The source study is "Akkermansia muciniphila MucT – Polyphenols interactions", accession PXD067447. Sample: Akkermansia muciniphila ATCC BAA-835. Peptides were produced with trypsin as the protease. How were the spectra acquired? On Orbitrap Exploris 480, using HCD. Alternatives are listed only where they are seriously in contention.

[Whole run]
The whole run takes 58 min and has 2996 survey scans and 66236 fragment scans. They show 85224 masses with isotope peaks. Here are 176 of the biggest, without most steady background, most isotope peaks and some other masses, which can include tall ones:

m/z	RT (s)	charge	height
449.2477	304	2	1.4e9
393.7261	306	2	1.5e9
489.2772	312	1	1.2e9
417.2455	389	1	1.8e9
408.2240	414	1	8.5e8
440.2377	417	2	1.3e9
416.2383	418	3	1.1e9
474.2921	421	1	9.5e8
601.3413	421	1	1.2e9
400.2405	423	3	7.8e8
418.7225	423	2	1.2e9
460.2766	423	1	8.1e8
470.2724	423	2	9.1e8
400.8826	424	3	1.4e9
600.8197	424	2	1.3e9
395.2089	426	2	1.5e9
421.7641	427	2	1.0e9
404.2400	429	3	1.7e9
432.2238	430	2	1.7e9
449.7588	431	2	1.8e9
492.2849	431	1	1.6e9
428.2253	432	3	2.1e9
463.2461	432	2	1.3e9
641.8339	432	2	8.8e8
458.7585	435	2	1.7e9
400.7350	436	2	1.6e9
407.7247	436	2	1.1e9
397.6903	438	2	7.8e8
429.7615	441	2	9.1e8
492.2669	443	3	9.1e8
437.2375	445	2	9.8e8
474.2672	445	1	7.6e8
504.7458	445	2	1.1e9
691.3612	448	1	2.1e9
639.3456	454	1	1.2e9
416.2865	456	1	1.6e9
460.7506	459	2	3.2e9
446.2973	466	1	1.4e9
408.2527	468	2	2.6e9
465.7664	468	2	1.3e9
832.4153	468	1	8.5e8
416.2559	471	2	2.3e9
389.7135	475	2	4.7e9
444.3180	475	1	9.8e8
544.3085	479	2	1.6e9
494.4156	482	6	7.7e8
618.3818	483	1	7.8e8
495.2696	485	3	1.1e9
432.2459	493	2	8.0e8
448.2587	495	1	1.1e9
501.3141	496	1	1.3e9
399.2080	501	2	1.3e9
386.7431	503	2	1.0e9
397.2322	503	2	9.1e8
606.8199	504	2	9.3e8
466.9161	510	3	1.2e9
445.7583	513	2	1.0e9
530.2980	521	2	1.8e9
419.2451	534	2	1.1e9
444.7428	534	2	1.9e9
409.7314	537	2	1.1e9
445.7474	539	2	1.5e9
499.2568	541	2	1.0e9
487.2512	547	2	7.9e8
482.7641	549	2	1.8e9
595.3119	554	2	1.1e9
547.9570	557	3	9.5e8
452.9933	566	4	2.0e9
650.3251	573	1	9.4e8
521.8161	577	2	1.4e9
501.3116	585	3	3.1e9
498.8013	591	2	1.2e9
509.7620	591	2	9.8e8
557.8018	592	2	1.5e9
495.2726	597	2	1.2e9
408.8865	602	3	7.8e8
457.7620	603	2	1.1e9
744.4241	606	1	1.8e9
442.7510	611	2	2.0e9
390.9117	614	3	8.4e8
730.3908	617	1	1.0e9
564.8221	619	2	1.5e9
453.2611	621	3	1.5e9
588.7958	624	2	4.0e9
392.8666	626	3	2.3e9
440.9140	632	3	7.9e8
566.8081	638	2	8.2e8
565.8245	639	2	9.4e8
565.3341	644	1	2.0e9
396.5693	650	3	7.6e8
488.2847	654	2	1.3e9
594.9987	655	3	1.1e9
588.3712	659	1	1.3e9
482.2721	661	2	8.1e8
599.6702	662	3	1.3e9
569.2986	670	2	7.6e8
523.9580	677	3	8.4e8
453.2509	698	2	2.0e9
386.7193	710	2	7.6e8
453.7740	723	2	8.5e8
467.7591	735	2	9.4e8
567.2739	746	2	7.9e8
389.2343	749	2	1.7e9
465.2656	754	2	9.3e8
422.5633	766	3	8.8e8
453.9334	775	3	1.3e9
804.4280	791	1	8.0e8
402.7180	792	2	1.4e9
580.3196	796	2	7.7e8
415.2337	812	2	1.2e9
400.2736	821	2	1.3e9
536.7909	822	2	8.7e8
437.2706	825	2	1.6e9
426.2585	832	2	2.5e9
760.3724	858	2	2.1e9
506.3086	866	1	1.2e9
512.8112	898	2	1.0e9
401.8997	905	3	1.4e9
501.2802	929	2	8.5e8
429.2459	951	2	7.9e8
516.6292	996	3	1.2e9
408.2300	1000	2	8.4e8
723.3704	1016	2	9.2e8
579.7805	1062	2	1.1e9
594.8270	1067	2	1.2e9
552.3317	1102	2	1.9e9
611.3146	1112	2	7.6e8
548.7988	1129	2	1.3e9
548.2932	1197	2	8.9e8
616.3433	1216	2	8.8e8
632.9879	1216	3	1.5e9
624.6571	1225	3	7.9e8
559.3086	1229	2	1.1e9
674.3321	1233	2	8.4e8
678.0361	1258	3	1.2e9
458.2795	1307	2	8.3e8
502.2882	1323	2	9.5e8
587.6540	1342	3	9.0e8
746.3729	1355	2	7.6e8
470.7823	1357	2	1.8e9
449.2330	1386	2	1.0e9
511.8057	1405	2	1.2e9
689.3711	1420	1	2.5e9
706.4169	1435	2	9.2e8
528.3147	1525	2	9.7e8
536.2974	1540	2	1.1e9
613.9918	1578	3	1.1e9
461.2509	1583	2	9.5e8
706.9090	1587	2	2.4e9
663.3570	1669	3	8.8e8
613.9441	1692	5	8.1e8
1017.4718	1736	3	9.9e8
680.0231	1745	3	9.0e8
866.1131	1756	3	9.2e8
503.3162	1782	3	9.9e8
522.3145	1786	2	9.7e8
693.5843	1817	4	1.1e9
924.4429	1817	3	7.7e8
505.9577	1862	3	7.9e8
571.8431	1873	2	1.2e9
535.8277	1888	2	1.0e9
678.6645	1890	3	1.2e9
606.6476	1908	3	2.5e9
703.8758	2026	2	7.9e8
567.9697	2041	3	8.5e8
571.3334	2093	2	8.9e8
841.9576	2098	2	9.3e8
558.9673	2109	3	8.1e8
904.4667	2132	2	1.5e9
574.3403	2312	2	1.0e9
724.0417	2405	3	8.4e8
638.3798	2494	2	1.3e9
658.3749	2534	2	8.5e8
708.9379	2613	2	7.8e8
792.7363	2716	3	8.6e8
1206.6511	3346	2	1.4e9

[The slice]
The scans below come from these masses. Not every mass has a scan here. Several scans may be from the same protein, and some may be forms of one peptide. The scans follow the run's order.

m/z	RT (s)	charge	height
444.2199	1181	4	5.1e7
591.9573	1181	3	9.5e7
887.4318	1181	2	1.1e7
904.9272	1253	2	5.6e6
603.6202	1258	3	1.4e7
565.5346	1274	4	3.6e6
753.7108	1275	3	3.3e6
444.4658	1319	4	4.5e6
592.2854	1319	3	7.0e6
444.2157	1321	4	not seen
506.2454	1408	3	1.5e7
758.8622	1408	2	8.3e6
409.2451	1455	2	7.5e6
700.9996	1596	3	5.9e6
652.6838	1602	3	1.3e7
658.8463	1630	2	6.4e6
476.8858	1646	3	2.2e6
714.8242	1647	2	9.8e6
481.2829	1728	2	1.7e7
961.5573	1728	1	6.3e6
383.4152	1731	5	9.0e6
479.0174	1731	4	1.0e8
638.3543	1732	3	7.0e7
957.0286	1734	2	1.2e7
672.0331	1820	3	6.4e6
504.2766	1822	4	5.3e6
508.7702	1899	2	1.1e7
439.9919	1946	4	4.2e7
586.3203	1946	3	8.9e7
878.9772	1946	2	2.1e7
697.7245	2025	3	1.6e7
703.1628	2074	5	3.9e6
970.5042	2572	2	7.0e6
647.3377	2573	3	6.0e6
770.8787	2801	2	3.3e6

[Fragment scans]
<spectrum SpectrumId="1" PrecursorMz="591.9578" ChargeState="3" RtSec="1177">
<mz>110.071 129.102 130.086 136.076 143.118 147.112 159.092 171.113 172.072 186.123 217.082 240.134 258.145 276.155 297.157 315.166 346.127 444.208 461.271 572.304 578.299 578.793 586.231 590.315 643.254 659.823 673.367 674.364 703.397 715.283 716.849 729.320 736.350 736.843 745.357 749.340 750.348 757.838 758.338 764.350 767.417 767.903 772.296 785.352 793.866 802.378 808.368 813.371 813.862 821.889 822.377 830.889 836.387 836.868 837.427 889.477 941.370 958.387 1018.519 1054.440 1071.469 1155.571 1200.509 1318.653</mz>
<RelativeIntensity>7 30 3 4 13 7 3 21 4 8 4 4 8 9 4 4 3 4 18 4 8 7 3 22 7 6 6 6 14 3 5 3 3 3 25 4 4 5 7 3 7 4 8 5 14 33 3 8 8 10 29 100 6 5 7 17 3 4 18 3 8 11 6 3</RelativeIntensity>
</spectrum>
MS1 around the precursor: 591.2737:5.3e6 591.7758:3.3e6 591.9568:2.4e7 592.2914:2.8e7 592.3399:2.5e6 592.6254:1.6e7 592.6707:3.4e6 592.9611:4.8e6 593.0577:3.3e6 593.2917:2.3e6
What each peak is: 147.112 [y1], 276.155 [y2], 461.271 [y4], 590.315 [y5], 703.397 [y6], 889.477 [y7], 1018.519 [y8], 1155.571 [y9], 578.299 [y9^2+], 1318.653 [y10], 659.823 [y10^2+], 716.849 [y11^2+], 745.357 [y12^2+], 802.378 [y13^2+], 830.889 [y14^2+], 171.113 [b2], 1071.469 [b9], 129.102 [y1-H2O], 130.086 [y1-NH3], 258.145 [y2-H2O], 572.304 [y5-H2O], 736.350 [y12-H2O^2+], 736.843 [y12-NH3^2+], 793.866 [y13-NH3^2+], 821.889 [y14-H2O^2+], 822.377 [y14-NH3^2+], 1054.440 [b9-NH3], 143.118 [a2], 172.072 [internal-GN], 186.123 [internal-GK], 297.157 [internal-EGK-H2O], 315.166 [internal-EGK], 444.208 [internal-EGKE], 110.071 [immonium H], 136.076 [immonium Y], 159.092 [immonium W]
What it could be:
1) LGNGNYHEWIEGKEK	99%

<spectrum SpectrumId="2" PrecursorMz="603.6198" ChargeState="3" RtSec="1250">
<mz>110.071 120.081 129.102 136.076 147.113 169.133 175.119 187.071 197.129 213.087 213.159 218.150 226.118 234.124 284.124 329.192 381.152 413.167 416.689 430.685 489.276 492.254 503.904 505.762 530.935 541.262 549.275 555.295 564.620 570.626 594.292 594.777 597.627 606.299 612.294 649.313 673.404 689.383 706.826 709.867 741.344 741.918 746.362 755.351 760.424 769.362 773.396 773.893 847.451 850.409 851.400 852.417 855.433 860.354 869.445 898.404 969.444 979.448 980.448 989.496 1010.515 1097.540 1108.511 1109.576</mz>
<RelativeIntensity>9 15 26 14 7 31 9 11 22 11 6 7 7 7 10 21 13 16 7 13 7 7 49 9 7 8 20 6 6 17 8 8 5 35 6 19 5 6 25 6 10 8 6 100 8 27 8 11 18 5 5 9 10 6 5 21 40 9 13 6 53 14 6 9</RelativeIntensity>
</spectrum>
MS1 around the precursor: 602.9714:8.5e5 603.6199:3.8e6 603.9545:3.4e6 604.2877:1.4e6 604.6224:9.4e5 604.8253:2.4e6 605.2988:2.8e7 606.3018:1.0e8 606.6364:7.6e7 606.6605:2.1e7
What each peak is: 175.119 [y1], 329.192 [y3], 492.254 [y4], 549.275 [y5], 606.299 [y6], 769.362 [y7], 898.404 [y8], 969.444 [y9], 1097.540 [y10], 649.313 [y12^2+], 706.826 [y13^2+], 755.351 [y14^2+], 503.904 [y14^3+], 187.071 [b2], 284.124 [internal-PDA], 413.167 [internal-PDAE], 541.262 [internal-PDAEK], 136.076 [immonium Y]
What it could be:
1) ADIPDAEKAEYGGYPGR	99%

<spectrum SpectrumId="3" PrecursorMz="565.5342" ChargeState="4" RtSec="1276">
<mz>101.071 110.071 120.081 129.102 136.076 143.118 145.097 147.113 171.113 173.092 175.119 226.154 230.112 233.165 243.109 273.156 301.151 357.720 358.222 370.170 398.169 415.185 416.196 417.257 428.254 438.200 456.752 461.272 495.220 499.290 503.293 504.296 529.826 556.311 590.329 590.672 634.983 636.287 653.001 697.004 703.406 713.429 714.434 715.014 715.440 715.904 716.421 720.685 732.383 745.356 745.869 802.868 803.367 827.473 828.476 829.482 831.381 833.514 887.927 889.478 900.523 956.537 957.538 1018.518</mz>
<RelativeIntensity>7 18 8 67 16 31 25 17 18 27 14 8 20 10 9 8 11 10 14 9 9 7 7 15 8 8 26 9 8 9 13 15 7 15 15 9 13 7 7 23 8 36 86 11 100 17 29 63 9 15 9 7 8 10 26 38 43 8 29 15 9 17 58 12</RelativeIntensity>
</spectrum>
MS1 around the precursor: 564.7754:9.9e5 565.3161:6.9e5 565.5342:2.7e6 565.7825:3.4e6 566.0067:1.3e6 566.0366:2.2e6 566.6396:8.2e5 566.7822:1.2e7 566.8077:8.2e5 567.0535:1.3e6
Against scan 1, the neutral mass is about 485.26 Da heavier. Recurring here: that scan's y1, y4, y7, y8 and y12^2+.
What each peak is: 147.113 [y1], 461.272 [y4], 889.478 [y7], 1018.518 [y8], 745.356 [y12^2+], 802.868 [y13^2+], 831.381 [y14^2+], 887.927 [y15^2+], 634.983 [y16^3+], 697.004 [y18^3+], 720.685 [y19^3+], 171.113 [b2], 129.102 [y1-H2O], 143.118 [a2], 428.254 [internal-GEKL], 110.071 [immonium H], 136.076 [immonium Y], 803.367 [y13^2+ iso1]
What it could be:
1) VAGEKLGN(deam)GNYHEWIEGKEK	98%

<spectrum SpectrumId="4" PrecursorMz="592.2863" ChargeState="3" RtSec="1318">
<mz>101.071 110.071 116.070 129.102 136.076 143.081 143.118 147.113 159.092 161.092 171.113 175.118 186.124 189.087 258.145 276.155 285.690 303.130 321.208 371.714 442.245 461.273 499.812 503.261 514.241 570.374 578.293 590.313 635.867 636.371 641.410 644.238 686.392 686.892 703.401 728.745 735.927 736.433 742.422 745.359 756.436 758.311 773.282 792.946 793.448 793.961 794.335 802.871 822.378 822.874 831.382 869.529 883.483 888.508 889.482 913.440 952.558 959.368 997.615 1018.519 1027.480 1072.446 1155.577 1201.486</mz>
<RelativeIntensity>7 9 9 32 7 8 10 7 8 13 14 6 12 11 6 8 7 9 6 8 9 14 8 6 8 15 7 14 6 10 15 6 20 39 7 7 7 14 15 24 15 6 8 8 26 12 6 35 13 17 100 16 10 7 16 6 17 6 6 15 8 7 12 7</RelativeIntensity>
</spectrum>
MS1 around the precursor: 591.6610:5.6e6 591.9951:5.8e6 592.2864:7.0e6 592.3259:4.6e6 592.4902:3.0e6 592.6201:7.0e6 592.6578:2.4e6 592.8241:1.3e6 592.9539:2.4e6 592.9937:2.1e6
Against scan 1, this peptide measures about 0.99 Da heavier. The peaks in common include that scan's y4, y5, y6, y7, y8, y9, y9^2+ and y12^2+. Shifted by that mass, divided by the ion's charge: scan 1's b9 to 1072.446, y13^2+ to 802.871, y14^2+ to 831.382.
What each peak is: 147.113 [y1], 276.155 [y2], 461.273 [y4], 590.313 [y5], 703.401 [y6], 889.482 [y7], 1018.519 [y8], 1155.577 [y9], 578.293 [y9^2+], 745.359 [y12^2+], 802.871 [y13^2+], 831.382 [y14^2+], 171.113 [b2], 1072.446 [b9], 129.102 [y1-H2O], 822.378 [y14-H2O^2+], 822.874 [y14-NH3^2+], 143.118 [a2], 258.145 [a3], 186.124 [internal-GK], 110.071 [immonium H], 136.076 [immonium Y], 159.092 [immonium W]
What it could be:
1) LGN(deam)GNYHEWIEGKEK	98%

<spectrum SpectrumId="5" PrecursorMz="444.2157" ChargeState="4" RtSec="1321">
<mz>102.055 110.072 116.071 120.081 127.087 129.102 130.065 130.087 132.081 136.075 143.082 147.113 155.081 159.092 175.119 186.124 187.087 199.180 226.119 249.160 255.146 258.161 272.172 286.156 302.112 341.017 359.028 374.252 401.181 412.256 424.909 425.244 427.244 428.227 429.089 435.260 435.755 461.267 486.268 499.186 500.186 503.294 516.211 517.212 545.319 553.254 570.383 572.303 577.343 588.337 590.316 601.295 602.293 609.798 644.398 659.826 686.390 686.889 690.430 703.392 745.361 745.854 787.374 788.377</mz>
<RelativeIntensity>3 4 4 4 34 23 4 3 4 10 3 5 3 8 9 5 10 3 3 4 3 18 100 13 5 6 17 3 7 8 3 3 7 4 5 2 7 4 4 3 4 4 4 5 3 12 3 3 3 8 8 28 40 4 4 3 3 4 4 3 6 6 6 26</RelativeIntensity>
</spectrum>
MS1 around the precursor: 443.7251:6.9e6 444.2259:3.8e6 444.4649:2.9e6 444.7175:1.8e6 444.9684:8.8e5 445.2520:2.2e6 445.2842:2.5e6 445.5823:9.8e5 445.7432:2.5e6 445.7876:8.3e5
Same neutral mass as scan 1, in a different charge state, but 2 min later. Recurring here: that scan's y1, y4, y5, y6, y10^2+ and y12^2+.
What each peak is: 147.113 [y1], 461.267 [y4], 590.316 [y5], 703.392 [y6], 659.826 [y10^2+], 745.361 [y12^2+], 129.102 [y1-H2O], 130.087 [y1-NH3], 572.303 [y5-H2O], 102.055 [immonium E], 110.072 [immonium H], 136.075 [immonium Y], 159.092 [immonium W]
What it could be:
1) LGNGNYHEWIEGKEK	90%
Probably mixed in: VWDVDPR/2 at m/z 443.73, with 175.119 [y1], 272.172 [y2], 286.156 [b2], 401.181 [b3], 486.268 [y4], 601.295 [y5], 787.374 [y6]

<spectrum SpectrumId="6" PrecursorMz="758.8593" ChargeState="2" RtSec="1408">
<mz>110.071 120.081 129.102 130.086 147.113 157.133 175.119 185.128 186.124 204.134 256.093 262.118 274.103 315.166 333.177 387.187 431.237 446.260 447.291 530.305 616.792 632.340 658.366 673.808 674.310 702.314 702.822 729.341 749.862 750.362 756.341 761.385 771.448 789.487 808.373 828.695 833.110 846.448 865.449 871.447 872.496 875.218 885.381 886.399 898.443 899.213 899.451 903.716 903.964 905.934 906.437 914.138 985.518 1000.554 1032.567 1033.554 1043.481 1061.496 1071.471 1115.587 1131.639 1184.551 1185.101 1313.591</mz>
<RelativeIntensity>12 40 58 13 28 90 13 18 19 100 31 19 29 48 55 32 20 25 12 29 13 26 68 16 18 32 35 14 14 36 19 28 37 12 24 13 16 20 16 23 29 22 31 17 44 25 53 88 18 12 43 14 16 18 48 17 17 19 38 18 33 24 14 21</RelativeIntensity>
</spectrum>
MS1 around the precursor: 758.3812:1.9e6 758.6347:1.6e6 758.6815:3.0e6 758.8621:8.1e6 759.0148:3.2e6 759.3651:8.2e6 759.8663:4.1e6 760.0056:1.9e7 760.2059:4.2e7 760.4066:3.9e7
Against scan 5, this peptide measures about 257.13 Da lighter. The peaks in common include scan 5's y1. Moved by the same mass, divided by the ion's charge: scan 5's y4 to 204.134 (y2 here), y5 to 333.177 (y3 here), y6 to 446.260 (y4 here), y12^2+ to 616.792 (y10^2+ here).
What each peak is: 147.113 [y1], 204.134 [y2], 333.177 [y3], 446.260 [y4], 632.340 [y5], 761.385 [y6], 898.443 [y7], 1061.496 [y8], 616.792 [y10^2+], 673.808 [y11^2+], 702.314 [y12^2+], 756.341 [b7], 885.381 [b8], 1071.471 [b9], 1184.551 [b10], 1313.591 [b11], 129.102 [y1-H2O], 130.086 [y1-NH3], 186.124 [y2-H2O], 315.166 [y3-H2O], 1043.481 [y8-H2O], 749.862 [prec-H2O^2+], 110.071 [immonium H], 674.310 [y11^2+ iso1], 702.822 [y12^2+ iso1]
What it could be:
1) LGNGNYHEWIEGK	90%

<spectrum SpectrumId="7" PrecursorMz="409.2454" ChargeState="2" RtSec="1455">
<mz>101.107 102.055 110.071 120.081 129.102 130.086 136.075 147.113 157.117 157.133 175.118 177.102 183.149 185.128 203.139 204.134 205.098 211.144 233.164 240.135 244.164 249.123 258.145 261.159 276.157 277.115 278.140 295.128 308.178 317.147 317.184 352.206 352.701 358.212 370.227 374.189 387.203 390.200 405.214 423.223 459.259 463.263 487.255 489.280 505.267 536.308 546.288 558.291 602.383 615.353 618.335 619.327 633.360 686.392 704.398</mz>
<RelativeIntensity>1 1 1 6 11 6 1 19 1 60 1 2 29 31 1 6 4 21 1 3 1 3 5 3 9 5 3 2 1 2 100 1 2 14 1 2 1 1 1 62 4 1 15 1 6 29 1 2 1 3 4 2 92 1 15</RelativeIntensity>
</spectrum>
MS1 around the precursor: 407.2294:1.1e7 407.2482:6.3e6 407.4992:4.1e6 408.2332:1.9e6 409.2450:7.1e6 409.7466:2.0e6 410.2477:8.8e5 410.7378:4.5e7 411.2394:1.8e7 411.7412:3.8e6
What each peak is: 147.113 [y1], 276.157 [y2], 423.223 [y3], 536.308 [y4], 633.360 [y5], 317.184 [y5^2+], 704.398 [y6], 352.701 [y6^2+], 185.128 [b2], 129.102 [y1-H2O], 130.086 [y1-NH3], 258.145 [y2-H2O], 405.214 [y3-H2O], 615.353 [y5-H2O], 308.178 [y5-H2O^2+], 686.392 [y6-H2O], 157.133 [a2], 183.149 [internal-PI-CO], 211.144 [internal-PI], 233.164 [internal-IF-CO], 261.159 [internal-IF], 358.212 [internal-PIF], 390.200 [internal-IFE], 487.255 [internal-PIFE], 101.107 [immonium K], 102.055 [immonium E], 120.081 [immonium F]
What it could be:
1) LAPIFEK	99%

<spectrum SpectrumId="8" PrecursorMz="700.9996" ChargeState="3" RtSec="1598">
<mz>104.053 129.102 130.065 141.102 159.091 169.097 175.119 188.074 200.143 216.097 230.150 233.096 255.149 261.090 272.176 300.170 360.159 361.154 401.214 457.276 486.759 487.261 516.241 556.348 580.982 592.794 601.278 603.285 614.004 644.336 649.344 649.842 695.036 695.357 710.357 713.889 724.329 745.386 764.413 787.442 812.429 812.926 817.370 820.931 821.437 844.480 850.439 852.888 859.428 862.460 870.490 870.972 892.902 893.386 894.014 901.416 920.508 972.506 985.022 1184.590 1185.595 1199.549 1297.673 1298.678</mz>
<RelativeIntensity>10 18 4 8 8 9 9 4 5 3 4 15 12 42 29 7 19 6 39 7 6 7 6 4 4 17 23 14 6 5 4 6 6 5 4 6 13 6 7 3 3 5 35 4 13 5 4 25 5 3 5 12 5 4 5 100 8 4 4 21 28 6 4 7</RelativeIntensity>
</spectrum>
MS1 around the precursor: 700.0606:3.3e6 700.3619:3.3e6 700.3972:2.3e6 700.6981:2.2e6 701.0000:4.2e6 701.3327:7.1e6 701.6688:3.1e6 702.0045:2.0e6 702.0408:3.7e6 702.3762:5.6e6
What each peak is: 603.285 [y6], 724.329 [y14^2+], 817.370 [y15^2+], 852.888 [y16^2+], 901.416 [y17^2+], 601.278 [y17^3+], 300.170 [b2], 892.902 [y17-NH3^2+], 272.176 [a2], 159.091 [immonium W]
What it could be:
1) WLPAWSTREQGADGQRGEG	90%

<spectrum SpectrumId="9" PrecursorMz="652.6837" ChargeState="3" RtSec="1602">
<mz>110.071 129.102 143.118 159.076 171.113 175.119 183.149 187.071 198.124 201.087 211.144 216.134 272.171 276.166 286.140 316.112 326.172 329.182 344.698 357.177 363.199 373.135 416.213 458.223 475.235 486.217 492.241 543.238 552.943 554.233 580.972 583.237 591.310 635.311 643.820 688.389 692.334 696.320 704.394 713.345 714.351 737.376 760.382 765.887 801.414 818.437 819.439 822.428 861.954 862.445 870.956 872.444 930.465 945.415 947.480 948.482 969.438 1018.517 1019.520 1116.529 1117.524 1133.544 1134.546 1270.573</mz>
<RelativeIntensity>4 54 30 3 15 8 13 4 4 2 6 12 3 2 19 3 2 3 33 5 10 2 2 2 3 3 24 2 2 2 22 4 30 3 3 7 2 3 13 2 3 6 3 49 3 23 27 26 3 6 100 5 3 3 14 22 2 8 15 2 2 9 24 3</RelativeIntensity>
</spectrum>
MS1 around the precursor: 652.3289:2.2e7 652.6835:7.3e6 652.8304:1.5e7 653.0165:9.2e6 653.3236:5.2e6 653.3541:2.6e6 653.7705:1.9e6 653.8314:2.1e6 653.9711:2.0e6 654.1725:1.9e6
What each peak is: 175.119 [y1], 760.382 [y5], 416.213 [y6^2+], 737.376 [y12^2+], 765.887 [y13^2+], 822.428 [y14^2+], 870.956 [y15^2+], 580.972 [y15^3+], 216.134 [b2], 861.954 [y15-H2O^2+], 862.445 [y15-NH3^2+], 198.124 [b2-H2O], 329.182 [internal-GGLT]
What it could be:
1) SKPLGGLTLEEAREWNR	99%
Probably mixed in: GLDAENLVESTR/2 at m/z 652.33, with 171.113 [b2], 276.166 [y2], 286.140 [b3], 357.177 [b4], 363.199 [y3], 486.217 [b5], 492.241 [y4], 591.310 [y5], 704.394 [y6], 713.345 [b7], 818.437 [y7], 947.480 [y8], 1018.517 [y9], 1133.544 [y10]

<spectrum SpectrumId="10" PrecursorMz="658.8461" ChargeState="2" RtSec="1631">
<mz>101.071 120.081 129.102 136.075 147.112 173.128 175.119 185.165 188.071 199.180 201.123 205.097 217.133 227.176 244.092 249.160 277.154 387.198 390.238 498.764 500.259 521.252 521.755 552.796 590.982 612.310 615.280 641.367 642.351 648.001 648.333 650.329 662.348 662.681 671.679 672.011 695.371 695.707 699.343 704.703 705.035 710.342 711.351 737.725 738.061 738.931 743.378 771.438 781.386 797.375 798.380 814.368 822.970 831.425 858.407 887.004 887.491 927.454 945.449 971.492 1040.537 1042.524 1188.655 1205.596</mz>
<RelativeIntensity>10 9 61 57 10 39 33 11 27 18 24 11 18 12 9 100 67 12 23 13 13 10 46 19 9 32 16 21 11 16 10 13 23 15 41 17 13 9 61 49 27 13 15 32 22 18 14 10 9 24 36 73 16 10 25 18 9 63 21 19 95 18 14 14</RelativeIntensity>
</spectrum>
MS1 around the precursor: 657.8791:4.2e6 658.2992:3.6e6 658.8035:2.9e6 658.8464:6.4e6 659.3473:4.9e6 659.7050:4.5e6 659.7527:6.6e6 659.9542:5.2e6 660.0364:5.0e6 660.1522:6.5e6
What each peak is: 175.119 [y1], 387.198 [y3], 612.310 [y5], 699.343 [y6], 814.368 [y7], 927.454 [y8], 1040.537 [y9], 277.154 [b2], 390.238 [b3], 249.160 [a2], 650.329 [prec-NH3^2+], 101.071 [immonium Q], 136.075 [immonium Y]
What it could be:
1) YILLDSPQPDR	99%

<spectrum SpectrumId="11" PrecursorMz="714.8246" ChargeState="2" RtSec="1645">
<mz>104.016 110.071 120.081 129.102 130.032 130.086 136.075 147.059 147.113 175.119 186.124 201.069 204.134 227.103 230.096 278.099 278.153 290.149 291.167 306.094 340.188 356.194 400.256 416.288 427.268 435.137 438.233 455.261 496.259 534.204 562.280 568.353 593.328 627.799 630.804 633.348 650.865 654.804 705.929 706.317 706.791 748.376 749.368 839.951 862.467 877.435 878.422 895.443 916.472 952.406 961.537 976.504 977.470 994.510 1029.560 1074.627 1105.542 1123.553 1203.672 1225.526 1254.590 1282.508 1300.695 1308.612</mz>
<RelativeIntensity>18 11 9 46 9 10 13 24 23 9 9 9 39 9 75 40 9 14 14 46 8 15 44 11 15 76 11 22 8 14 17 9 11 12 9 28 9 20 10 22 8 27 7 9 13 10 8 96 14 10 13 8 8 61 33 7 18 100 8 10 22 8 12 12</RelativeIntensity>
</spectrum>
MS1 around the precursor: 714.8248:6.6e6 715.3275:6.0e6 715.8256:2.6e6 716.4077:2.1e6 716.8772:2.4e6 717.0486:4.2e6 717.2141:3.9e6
What each peak is: 147.113 [y1], 204.134 [y2], 291.167 [y3], 633.348 [y5], 748.376 [y6], 895.443 [y7], 994.510 [y8], 1123.553 [y9], 562.280 [y9^2+], 1254.590 [y10], 627.799 [y10^2+], 306.094 [b2], 435.137 [b3], 534.204 [b4], 952.406 [b7], 129.102 [y1-H2O], 130.086 [y1-NH3], 186.124 [y2-H2O], 877.435 [y7-H2O], 878.422 [y7-NH3], 976.504 [y8-H2O], 1105.542 [y9-H2O], 147.059 [a1], 278.099 [a2], 706.317 [prec-NH3^2+], 120.081 [immonium F]
What it could be:
1) C(pam)MEVFDRWSGK	90%

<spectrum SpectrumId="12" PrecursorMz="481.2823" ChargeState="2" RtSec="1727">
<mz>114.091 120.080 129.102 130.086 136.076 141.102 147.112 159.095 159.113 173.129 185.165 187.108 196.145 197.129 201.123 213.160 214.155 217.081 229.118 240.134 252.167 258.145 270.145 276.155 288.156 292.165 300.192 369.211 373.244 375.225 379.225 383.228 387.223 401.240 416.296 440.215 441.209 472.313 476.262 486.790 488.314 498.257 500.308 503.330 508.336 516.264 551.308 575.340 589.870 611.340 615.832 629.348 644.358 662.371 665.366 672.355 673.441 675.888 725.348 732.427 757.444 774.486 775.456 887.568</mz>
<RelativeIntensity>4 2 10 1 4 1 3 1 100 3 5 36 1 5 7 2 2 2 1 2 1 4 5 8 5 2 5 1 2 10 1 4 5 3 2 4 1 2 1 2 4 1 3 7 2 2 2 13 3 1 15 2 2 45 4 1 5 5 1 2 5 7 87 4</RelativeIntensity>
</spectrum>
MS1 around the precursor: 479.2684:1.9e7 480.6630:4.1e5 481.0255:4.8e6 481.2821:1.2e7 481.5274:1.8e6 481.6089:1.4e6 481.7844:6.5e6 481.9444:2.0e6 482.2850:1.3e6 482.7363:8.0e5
What each peak is: 147.112 [y1], 276.155 [y2], 375.225 [y3], 575.340 [y5], 662.371 [y6], 775.456 [y7], 187.108 [b2], 300.192 [b3], 387.223 [b4], 129.102 [y1-H2O], 130.086 [y1-NH3], 258.145 [y2-H2O], 644.358 [y6-H2O], 757.444 [y7-H2O], 379.225 [y7-H2O^2+], 369.211 [b4-H2O], 159.113 [a2], 173.129 [internal-LS-CO], 185.165 [internal-VL-CO], 201.123 [internal-LS], 213.160 [internal-VL], 229.118 [internal-VE], 270.145 [internal-LSS-H2O], 288.156 [internal-LSS], 401.240 [internal-LSSL]
What it could be:
1) SVLSSLVEK	99%

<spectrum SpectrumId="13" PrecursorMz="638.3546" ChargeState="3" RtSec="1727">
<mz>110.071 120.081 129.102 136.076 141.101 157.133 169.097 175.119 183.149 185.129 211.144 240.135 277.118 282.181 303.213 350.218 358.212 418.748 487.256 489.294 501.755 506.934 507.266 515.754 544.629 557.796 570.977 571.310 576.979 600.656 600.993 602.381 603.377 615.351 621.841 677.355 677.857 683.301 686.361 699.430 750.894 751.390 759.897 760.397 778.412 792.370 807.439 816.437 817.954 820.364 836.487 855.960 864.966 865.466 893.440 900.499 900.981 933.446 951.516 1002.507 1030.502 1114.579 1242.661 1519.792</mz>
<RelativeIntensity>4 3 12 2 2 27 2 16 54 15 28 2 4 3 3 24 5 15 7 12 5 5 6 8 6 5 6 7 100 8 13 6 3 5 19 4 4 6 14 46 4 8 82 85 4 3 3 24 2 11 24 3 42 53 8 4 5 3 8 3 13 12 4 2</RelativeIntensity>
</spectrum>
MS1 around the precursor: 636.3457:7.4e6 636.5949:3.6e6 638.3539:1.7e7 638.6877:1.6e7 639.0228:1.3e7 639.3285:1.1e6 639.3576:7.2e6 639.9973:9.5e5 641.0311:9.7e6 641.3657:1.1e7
What each peak is: 175.119 [y1], 303.213 [y2], 489.294 [y3], 602.381 [y4], 699.430 [y5], 350.218 [y5^2+], 836.487 [y6], 418.748 [y6^2+], 951.516 [y7], 1114.579 [y8], 557.796 [y8^2+], 621.841 [y9^2+], 686.361 [y10^2+], 759.897 [y11^2+], 816.437 [y12^2+], 544.629 [y12^3+], 864.966 [y13^2+], 576.979 [y13^3+], 600.656 [y14^3+], 185.129 [b2], 282.181 [b3], 677.355 [y10-H2O^2+], 750.894 [y11-H2O^2+], 751.390 [y11-NH3^2+], 807.439 [y12-H2O^2+], 855.960 [y13-H2O^2+], 157.133 [a2], 141.101 [internal-AP-CO], 169.097 [internal-AP], 183.149 [internal-PI-CO], 211.144 [internal-PI], 277.118 [internal-FE], 358.212 [internal-PIF], 487.256 [internal-PIFE], 615.351 [internal-PIFEK], 778.412 [internal-PIFEKY], 110.071 [immonium H], 120.081 [immonium F], 136.076 [immonium Y], 600.993 [y14^3+ iso1], 677.857 [y10-H2O^2+ iso1], 760.397 [y11^2+ iso1], 865.466 [y13^2+ iso1]
What it could be:
1) LAPIFEKYDHPLWKR	99%

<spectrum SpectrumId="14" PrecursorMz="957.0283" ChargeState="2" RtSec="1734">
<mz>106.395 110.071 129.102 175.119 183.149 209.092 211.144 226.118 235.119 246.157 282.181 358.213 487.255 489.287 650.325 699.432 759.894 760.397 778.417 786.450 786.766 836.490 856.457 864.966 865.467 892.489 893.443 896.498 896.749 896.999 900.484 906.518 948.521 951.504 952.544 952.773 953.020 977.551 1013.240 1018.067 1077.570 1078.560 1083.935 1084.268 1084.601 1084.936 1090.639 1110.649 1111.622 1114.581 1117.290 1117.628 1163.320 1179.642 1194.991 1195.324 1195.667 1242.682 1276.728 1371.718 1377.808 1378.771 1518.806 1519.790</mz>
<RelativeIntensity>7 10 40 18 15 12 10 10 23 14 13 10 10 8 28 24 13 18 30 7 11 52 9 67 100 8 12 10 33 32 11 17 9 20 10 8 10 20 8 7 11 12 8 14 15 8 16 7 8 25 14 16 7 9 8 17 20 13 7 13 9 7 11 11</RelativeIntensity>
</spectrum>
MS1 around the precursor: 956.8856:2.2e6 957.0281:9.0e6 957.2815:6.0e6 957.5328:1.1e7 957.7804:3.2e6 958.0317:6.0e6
The same neutral mass as scan 13, in a different charge state and at about the same time. Shared peaks include that scan's b3, y1, y5, y6, y8, y11^2+ and y13^2+.
What each peak is: 175.119 [y1], 699.432 [y5], 836.490 [y6], 1114.581 [y8], 1242.682 [y9], 1371.718 [y10], 759.894 [y11^2+], 864.966 [y13^2+], 900.484 [y14^2+], 282.181 [b3], 1077.570 [b9], 856.457 [y13-NH3^2+], 948.521 [prec-NH3^2+], 358.213 [internal-PIF], 487.255 [internal-PIFE], 110.071 [immonium H], 760.397 [y11^2+ iso1], 865.467 [y13^2+ iso1]
What it could be:
1) LAPIFEKYDHPLWKR	99%
Probably mixed in: NKPHVNVGTIGHVDHGKTSLTAAITSVLAKKGFAEAR/4 at m/z 957.03, with 246.157 [y2], 650.325 [y6], 778.417 [y7], 906.518 [y8], 977.551 [y9], 1090.639 [y10]

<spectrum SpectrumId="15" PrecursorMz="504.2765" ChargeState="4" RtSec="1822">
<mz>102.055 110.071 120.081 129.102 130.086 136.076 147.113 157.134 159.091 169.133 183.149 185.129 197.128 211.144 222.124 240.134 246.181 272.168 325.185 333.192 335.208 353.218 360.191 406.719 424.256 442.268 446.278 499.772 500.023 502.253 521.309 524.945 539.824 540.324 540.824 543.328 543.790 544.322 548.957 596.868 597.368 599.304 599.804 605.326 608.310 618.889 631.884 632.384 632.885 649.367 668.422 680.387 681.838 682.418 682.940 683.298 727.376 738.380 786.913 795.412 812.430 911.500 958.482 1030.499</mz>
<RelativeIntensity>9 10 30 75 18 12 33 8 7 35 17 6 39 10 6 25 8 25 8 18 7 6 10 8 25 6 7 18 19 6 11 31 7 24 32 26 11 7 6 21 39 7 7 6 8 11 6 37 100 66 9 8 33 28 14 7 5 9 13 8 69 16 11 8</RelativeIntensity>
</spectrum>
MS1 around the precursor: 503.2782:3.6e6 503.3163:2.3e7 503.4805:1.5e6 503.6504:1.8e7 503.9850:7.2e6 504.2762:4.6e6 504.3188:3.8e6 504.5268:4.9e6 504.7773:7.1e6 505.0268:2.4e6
What each peak is: 147.113 [y1], 333.192 [y2], 446.278 [y3], 543.328 [y4], 272.168 [y4^2+], 680.387 [y5], 795.412 [y6], 958.482 [y7], 543.790 [y8^2+], 608.310 [y9^2+], 681.838 [y10^2+], 738.380 [y11^2+], 786.913 [y12^2+], 524.945 [y12^3+], 442.268 [b4], 129.102 [y1-H2O], 130.086 [y1-NH3], 599.304 [y9-H2O^2+], 240.134 [b2-H2O], 353.218 [b3-H2O], 424.256 [b4-H2O], 521.309 [b5-H2O], 727.376 [b12-H2O^2+], 102.055 [a1], 499.772 [prec-H2O^4+], 500.023 [prec-NH3^4+], 110.071 [immonium H], 120.081 [immonium F], 136.076 [immonium Y], 159.091 [immonium W], 599.804 [y9-H2O^2+ iso1]
What it could be:
1) EKLAPIFEKYDHPLWK	99%

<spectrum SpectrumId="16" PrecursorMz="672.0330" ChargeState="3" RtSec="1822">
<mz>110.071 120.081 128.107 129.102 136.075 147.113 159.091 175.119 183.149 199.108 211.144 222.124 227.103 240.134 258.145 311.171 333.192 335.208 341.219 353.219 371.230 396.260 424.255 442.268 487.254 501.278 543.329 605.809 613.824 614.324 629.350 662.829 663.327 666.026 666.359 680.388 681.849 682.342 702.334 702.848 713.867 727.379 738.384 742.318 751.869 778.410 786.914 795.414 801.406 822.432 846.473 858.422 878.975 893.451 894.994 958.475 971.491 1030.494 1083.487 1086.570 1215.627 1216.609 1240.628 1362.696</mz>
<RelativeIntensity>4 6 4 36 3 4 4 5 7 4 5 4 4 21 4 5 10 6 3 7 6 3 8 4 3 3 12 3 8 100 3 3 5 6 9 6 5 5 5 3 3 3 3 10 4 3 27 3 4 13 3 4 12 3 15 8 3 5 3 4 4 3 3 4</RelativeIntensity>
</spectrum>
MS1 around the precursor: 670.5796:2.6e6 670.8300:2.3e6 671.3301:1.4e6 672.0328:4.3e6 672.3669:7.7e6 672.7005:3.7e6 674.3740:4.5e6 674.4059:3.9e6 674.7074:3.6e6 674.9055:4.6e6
The same neutral mass as scan 15, in a different charge state and at about the same time. Shared peaks include that scan's y2, y4, y5, y6, y7, y10^2+, y11^2+ and y12^2+.
What each peak is: 147.113 [y1], 333.192 [y2], 543.329 [y4], 680.388 [y5], 795.414 [y6], 958.475 [y7], 1086.570 [y8], 1362.696 [y10], 681.849 [y10^2+], 738.384 [y11^2+], 786.914 [y12^2+], 822.432 [y13^2+], 878.975 [y14^2+], 258.145 [b2], 371.230 [b3], 442.268 [b4], 129.102 [y1-H2O], 240.134 [b2-H2O], 353.219 [b3-H2O], 424.255 [b4-H2O], 727.379 [b12-H2O^2+], 666.026 [prec-H2O^3+], 666.359 [prec-NH3^3+], 183.149 [internal-PI-CO], 211.144 [internal-PI], 487.254 [internal-PIFE], 778.410 [internal-PIFEKY], 110.071 [immonium H], 120.081 [immonium F], 136.075 [immonium Y], 159.091 [immonium W]
What it could be:
1) EKLAPIFEKYDHPLWK	99%

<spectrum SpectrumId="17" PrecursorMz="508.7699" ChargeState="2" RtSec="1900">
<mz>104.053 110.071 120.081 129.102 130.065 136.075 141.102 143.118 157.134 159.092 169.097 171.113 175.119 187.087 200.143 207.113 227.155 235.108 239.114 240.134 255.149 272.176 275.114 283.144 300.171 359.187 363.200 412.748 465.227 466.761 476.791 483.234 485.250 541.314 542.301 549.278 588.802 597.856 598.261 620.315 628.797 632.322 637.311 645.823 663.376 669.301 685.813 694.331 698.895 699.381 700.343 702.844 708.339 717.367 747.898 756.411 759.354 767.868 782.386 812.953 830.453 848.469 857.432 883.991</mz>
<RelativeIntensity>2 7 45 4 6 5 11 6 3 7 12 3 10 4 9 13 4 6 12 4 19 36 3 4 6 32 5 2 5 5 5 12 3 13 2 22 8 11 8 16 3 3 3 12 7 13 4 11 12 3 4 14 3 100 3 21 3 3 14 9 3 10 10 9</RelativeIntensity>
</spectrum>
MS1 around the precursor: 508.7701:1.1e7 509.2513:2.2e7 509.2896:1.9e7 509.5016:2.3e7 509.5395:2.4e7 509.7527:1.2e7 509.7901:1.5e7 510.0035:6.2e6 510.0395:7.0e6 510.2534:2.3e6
What each peak is: 175.119 [y1], 363.200 [y3], 549.278 [y4], 620.315 [y5], 717.367 [y6], 359.187 [y6^2+], 830.453 [y7], 300.171 [b2], 700.343 [y6-NH3], 272.176 [a2], 159.092 [immonium W]
What it could be:
1) WLPAWSTR	99%
Probably mixed in: HTPFFNNYRPQFYFR/4 at m/z 509.25, with 239.114 [b2], 483.234 [b4], 485.250 [y3], 632.322 [y4], 857.432 [y6]

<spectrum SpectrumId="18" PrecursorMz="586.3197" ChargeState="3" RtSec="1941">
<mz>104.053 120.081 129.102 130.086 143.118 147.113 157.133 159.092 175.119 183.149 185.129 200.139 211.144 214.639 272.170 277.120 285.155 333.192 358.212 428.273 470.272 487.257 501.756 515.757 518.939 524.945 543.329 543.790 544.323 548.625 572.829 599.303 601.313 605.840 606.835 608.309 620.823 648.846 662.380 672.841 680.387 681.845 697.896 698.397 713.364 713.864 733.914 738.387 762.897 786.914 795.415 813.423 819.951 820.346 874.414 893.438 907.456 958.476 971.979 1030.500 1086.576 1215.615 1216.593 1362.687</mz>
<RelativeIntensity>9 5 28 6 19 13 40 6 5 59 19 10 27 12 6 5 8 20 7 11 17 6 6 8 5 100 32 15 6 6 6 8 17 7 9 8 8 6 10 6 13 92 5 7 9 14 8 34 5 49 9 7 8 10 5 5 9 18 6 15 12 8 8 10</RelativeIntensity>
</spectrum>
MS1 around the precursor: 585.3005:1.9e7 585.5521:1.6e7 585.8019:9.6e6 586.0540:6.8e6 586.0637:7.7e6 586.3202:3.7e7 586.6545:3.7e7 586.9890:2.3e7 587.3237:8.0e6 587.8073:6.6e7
Against scan 13, the neutral mass is about 156.10 Da lighter. Recurring here: scan 13's b2. Moved by the same mass, divided by the ion's charge: scan 13's y2 to 147.113 (y1 here), y3 to 333.192 (y2 here), y5 to 543.329 (y4 here), y5^2+ to 272.170 (y4^2+ here), y6 to 680.387 (y5 here).
What each peak is: 147.113 [y1], 333.192 [y2], 543.329 [y4], 272.170 [y4^2+], 680.387 [y5], 795.415 [y6], 958.476 [y7], 1086.576 [y8], 543.790 [y8^2+], 1215.615 [y9], 608.309 [y9^2+], 1362.687 [y10], 681.845 [y10^2+], 738.387 [y11^2+], 786.914 [y12^2+], 524.945 [y12^3+], 548.625 [y13^3+], 185.129 [b2], 129.102 [y1-H2O], 130.086 [y1-NH3], 672.841 [y10-H2O^2+], 813.423 [y13-H2O^2+], 599.303 [b10-NH3^2+], 157.133 [a2], 183.149 [internal-PI-CO], 211.144 [internal-PI], 277.120 [internal-FE], 358.212 [internal-PIF], 487.257 [internal-PIFE], 120.081 [immonium F], 159.092 [immonium W]
What it could be:
1) LAPIFEKYDHPLWK	99%

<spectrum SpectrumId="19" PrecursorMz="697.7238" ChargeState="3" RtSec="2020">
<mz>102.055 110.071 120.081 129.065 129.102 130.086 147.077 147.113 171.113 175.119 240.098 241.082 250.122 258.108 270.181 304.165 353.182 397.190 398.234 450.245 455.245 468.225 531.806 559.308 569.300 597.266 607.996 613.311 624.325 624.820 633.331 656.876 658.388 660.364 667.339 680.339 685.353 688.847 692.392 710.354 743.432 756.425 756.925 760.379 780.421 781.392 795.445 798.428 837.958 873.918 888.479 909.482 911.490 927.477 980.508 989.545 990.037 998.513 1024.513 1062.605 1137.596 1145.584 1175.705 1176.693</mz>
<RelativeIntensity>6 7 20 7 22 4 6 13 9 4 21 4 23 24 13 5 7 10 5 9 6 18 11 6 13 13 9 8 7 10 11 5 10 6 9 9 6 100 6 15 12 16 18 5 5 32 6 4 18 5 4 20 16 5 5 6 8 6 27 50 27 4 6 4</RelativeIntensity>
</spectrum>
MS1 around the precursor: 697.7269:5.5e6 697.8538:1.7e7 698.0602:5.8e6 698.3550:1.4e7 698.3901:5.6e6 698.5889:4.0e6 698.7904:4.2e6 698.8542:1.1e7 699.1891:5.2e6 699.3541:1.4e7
What each peak is: 175.119 [y1], 304.165 [y2], 658.388 [y6], 795.445 [y7], 1062.605 [y10], 531.806 [y10^2+], 656.876 [y12^2+], 692.392 [y13^2+], 756.425 [y15^2+], 911.490 [y17^2+], 607.996 [y17^3+], 989.545 [y19^2+], 171.113 [b2], 270.181 [b3], 837.958 [b17^2+], 102.055 [immonium E], 110.071 [immonium H], 120.081 [immonium F], 756.925 [y15^2+ iso1]
What it could be:
1) IGVFYGAAHLPGLHGALLER	99%

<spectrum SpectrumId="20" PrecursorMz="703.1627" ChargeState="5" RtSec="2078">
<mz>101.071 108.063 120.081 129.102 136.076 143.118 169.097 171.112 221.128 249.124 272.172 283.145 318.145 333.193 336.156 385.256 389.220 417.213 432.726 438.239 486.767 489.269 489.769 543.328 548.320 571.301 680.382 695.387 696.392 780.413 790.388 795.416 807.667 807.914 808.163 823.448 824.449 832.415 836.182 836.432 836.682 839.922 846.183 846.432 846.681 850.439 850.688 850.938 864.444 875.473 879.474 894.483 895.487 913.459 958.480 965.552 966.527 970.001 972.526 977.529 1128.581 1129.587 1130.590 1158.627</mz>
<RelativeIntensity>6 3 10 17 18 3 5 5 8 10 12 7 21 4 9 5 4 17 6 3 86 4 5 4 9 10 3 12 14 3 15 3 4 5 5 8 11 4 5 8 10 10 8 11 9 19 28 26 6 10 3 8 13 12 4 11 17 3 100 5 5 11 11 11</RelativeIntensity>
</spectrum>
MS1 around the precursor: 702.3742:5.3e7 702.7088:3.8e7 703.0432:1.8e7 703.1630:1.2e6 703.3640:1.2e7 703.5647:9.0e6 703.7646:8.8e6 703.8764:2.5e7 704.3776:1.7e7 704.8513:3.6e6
Relative to scan 16, this peptide measures about 1497.70 Da heavier. The peaks in common include scan 16's y2, y4, y5, y6 and y7.
What each peak is: 333.193 [y2], 543.328 [y4], 272.172 [y4^2+], 680.382 [y5], 795.416 [y6], 958.480 [y7], 171.112 [b2], 129.102 [y1-H2O], 143.118 [a2], 120.081 [immonium F], 136.076 [immonium Y]
What it could be:
1) LGNGNYHEWIEGKEKLAPIFEKYDHPLWK	60%
Probably mixed in: FYKAPQQLYAAQFYIPR/3 at m/z 702.04, with 385.256 [y3], 548.320 [y4], 695.387 [y5], 823.448 [y6], 894.483 [y7], 1128.581 [y9]

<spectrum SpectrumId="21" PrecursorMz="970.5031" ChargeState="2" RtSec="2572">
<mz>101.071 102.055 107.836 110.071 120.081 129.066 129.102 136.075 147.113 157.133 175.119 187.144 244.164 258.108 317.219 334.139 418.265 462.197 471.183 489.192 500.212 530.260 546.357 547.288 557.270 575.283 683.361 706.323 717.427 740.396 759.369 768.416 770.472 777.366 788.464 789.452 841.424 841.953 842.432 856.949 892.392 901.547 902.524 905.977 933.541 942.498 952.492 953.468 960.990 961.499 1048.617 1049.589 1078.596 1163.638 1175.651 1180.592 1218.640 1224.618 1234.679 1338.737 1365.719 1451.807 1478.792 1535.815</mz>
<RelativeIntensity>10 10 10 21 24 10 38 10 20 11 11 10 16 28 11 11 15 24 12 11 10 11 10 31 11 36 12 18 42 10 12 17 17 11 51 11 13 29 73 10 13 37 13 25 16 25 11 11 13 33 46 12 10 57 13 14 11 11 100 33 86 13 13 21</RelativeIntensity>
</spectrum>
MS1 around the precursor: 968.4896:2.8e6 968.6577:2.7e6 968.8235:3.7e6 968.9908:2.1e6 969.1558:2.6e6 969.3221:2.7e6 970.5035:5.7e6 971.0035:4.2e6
What each peak is: 147.113 [y1], 317.219 [y3], 418.265 [y4], 546.357 [y5], 717.427 [y7], 788.464 [y8], 901.547 [y9], 1048.617 [y10], 1163.638 [y11], 1234.679 [y12], 1365.719 [y13], 683.361 [y13^2+], 1478.792 [y14], 1535.815 [y15], 768.416 [y15^2+], 841.953 [y16^2+], 129.066 [b2], 258.108 [b3], 462.197 [b5], 575.283 [b6], 706.323 [b7], 777.366 [b8], 892.392 [b9], 129.102 [y1-H2O], 557.270 [b6-H2O], 101.071 [a2], 547.288 [a6], 961.499 [prec-H2O^2+], 334.139 [internal-GEF], 102.055 [immonium E], 120.081 [immonium F]
What it could be:
1) AGEFGLMADFLAGNKTGLK	99%

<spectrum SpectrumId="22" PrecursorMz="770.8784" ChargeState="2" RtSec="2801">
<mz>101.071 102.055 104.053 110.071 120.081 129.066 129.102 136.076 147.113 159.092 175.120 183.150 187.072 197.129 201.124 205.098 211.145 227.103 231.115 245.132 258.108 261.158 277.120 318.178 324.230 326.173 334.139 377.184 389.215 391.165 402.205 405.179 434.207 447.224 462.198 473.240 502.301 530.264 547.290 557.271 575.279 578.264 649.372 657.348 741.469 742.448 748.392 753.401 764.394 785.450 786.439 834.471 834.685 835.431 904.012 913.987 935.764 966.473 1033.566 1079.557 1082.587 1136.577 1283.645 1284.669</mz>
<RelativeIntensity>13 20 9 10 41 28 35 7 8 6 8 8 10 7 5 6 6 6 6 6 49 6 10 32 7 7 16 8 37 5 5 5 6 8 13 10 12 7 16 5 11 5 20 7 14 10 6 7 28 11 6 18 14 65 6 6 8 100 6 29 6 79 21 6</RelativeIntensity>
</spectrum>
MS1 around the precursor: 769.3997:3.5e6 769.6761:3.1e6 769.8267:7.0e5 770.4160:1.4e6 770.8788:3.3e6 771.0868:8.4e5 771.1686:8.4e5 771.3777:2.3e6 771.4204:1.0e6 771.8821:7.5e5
Compared with scan 21, the neutral mass is about 399.25 Da lighter. Recurring here: scan 21's b2, b3, b5, b6 and y1. Shifted by that mass: scan 21's y7 to 318.178 (y3 here), y8 to 389.215 (y4 here), y9 to 502.301 (y5 here), y10 to 649.372 (y6 here), y11 to 764.394 (y7 here).
What each peak is: 147.113 [y1], 261.158 [y2], 318.178 [y3], 389.215 [y4], 502.301 [y5], 649.372 [y6], 764.394 [y7], 835.431 [y8], 966.473 [y9], 1079.557 [y10], 1136.577 [y11], 1283.645 [y12], 129.066 [b2], 258.108 [b3], 405.179 [b4], 462.198 [b5], 575.279 [b6], 129.102 [y1-H2O], 557.271 [b6-H2O], 101.071 [a2], 377.184 [a4], 434.207 [a5], 547.290 [a6], 187.072 [internal-GE], 205.098 [internal-FG], 245.132 [internal-LM], 277.120 [internal-EF], 334.139 [internal-GEF], 447.224 [internal-EFGL], 102.055 [immonium E], 104.053 [immonium M], 120.081 [immonium F]
What it could be:
1) AGEFGLMADFLAGNK	99%

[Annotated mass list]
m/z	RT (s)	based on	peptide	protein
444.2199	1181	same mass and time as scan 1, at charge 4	LGNGNYHEWIEGKEK	Amuc_0017
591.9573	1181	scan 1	LGNGNYHEWIEGKEK	Amuc_0017
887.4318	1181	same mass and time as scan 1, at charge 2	LGNGNYHEWIEGKEK	Amuc_0017
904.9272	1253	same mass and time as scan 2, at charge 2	ADIPDAEKAEYGGYPGR	TraB/GumN family protein (B2UKW9)
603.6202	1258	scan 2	ADIPDAEKAEYGGYPGR	TraB/GumN family protein (B2UKW9)
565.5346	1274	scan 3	VAGEKLGN(deam)GNYHEWIEGKEK	Amuc_0017
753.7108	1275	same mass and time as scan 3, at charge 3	VAGEKLGN(deam)GNYHEWIEGKEK	Amuc_0017
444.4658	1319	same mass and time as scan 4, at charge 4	LGN(deam)GNYHEWIEGKEK	Amuc_0017
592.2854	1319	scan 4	LGN(deam)GNYHEWIEGKEK	Amuc_0017
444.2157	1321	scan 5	LGNGNYHEWIEGKEK	Amuc_0017
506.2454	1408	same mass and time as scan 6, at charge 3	LGNGNYHEWIEGK	Amuc_0017
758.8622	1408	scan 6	LGNGNYHEWIEGK	Amuc_0017
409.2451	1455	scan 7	LAPIFEK	Amuc_0017
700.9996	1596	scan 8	WLPAWSTREQGADGQRGEG	TraB/GumN family protein (B2UKW9)
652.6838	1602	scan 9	SKPLGGLTLEEAREWNR	TraB/GumN family protein (B2UKW9)
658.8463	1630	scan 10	YILLDSPQPDR	TraB/GumN family protein (B2UKW9)
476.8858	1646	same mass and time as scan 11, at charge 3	C(pam)MEVFDRWSGK	TraB/GumN family protein (B2UKW9)
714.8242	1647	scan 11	C(pam)MEVFDRWSGK	TraB/GumN family protein (B2UKW9)
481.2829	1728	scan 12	SVLSSLVEK	TraB/GumN family protein (B2UKW9)
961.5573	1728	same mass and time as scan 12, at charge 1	SVLSSLVEK	TraB/GumN family protein (B2UKW9)
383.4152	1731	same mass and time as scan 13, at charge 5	LAPIFEKYDHPLWKR	Amuc_0017
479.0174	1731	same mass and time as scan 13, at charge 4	LAPIFEKYDHPLWKR	Amuc_0017
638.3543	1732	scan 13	LAPIFEKYDHPLWKR	Amuc_0017
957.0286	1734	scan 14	LAPIFEKYDHPLWKR	Amuc_0017
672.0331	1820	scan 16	EKLAPIFEKYDHPLWK	Amuc_0017
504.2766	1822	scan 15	EKLAPIFEKYDHPLWK	Amuc_0017
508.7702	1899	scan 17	WLPAWSTR	TraB/GumN family protein (B2UKW9)
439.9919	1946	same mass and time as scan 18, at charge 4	LAPIFEKYDHPLWK	Amuc_0017
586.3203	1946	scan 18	LAPIFEKYDHPLWK	Amuc_0017
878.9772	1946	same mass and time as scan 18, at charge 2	LAPIFEKYDHPLWK	Amuc_0017
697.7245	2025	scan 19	IGVFYGAAHLPGLHGALLER	TraB/GumN family protein (B2UKW9)
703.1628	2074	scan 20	LGNGNYHEWIEGKEKLAPIFEKYDHPLWK (uncertain)	Amuc_0017, if the peptide is right
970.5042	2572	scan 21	AGEFGLMADFLAGNKTGLK	TraB/GumN family protein (B2UKW9)
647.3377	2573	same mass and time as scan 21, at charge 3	AGEFGLMADFLAGNKTGLK	TraB/GumN family protein (B2UKW9)
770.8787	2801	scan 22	AGEFGLMADFLAGNK	TraB/GumN family protein (B2UKW9)

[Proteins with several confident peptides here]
- Scans 1, 3, 4, 5, 6, 7, 13, 14, 15, 16 and 18: 7 peptides of Glycosyl hydrolase family 109 protein 1 (Amuc_0017, B2UL75). These scans cover residues 367-401 of its 481 residues. Scan 20 may belong here too.
- Scans 2, 8, 9, 10, 11, 12, 17, 19, 21 and 22: 10 peptides of TraB/GumN family protein (Amuc_1419, B2UKW9). These scans cover residues 28-55, 123-139, 214-222, 228-246, 273-283, 288-307 and 316-334 of its 334 residues.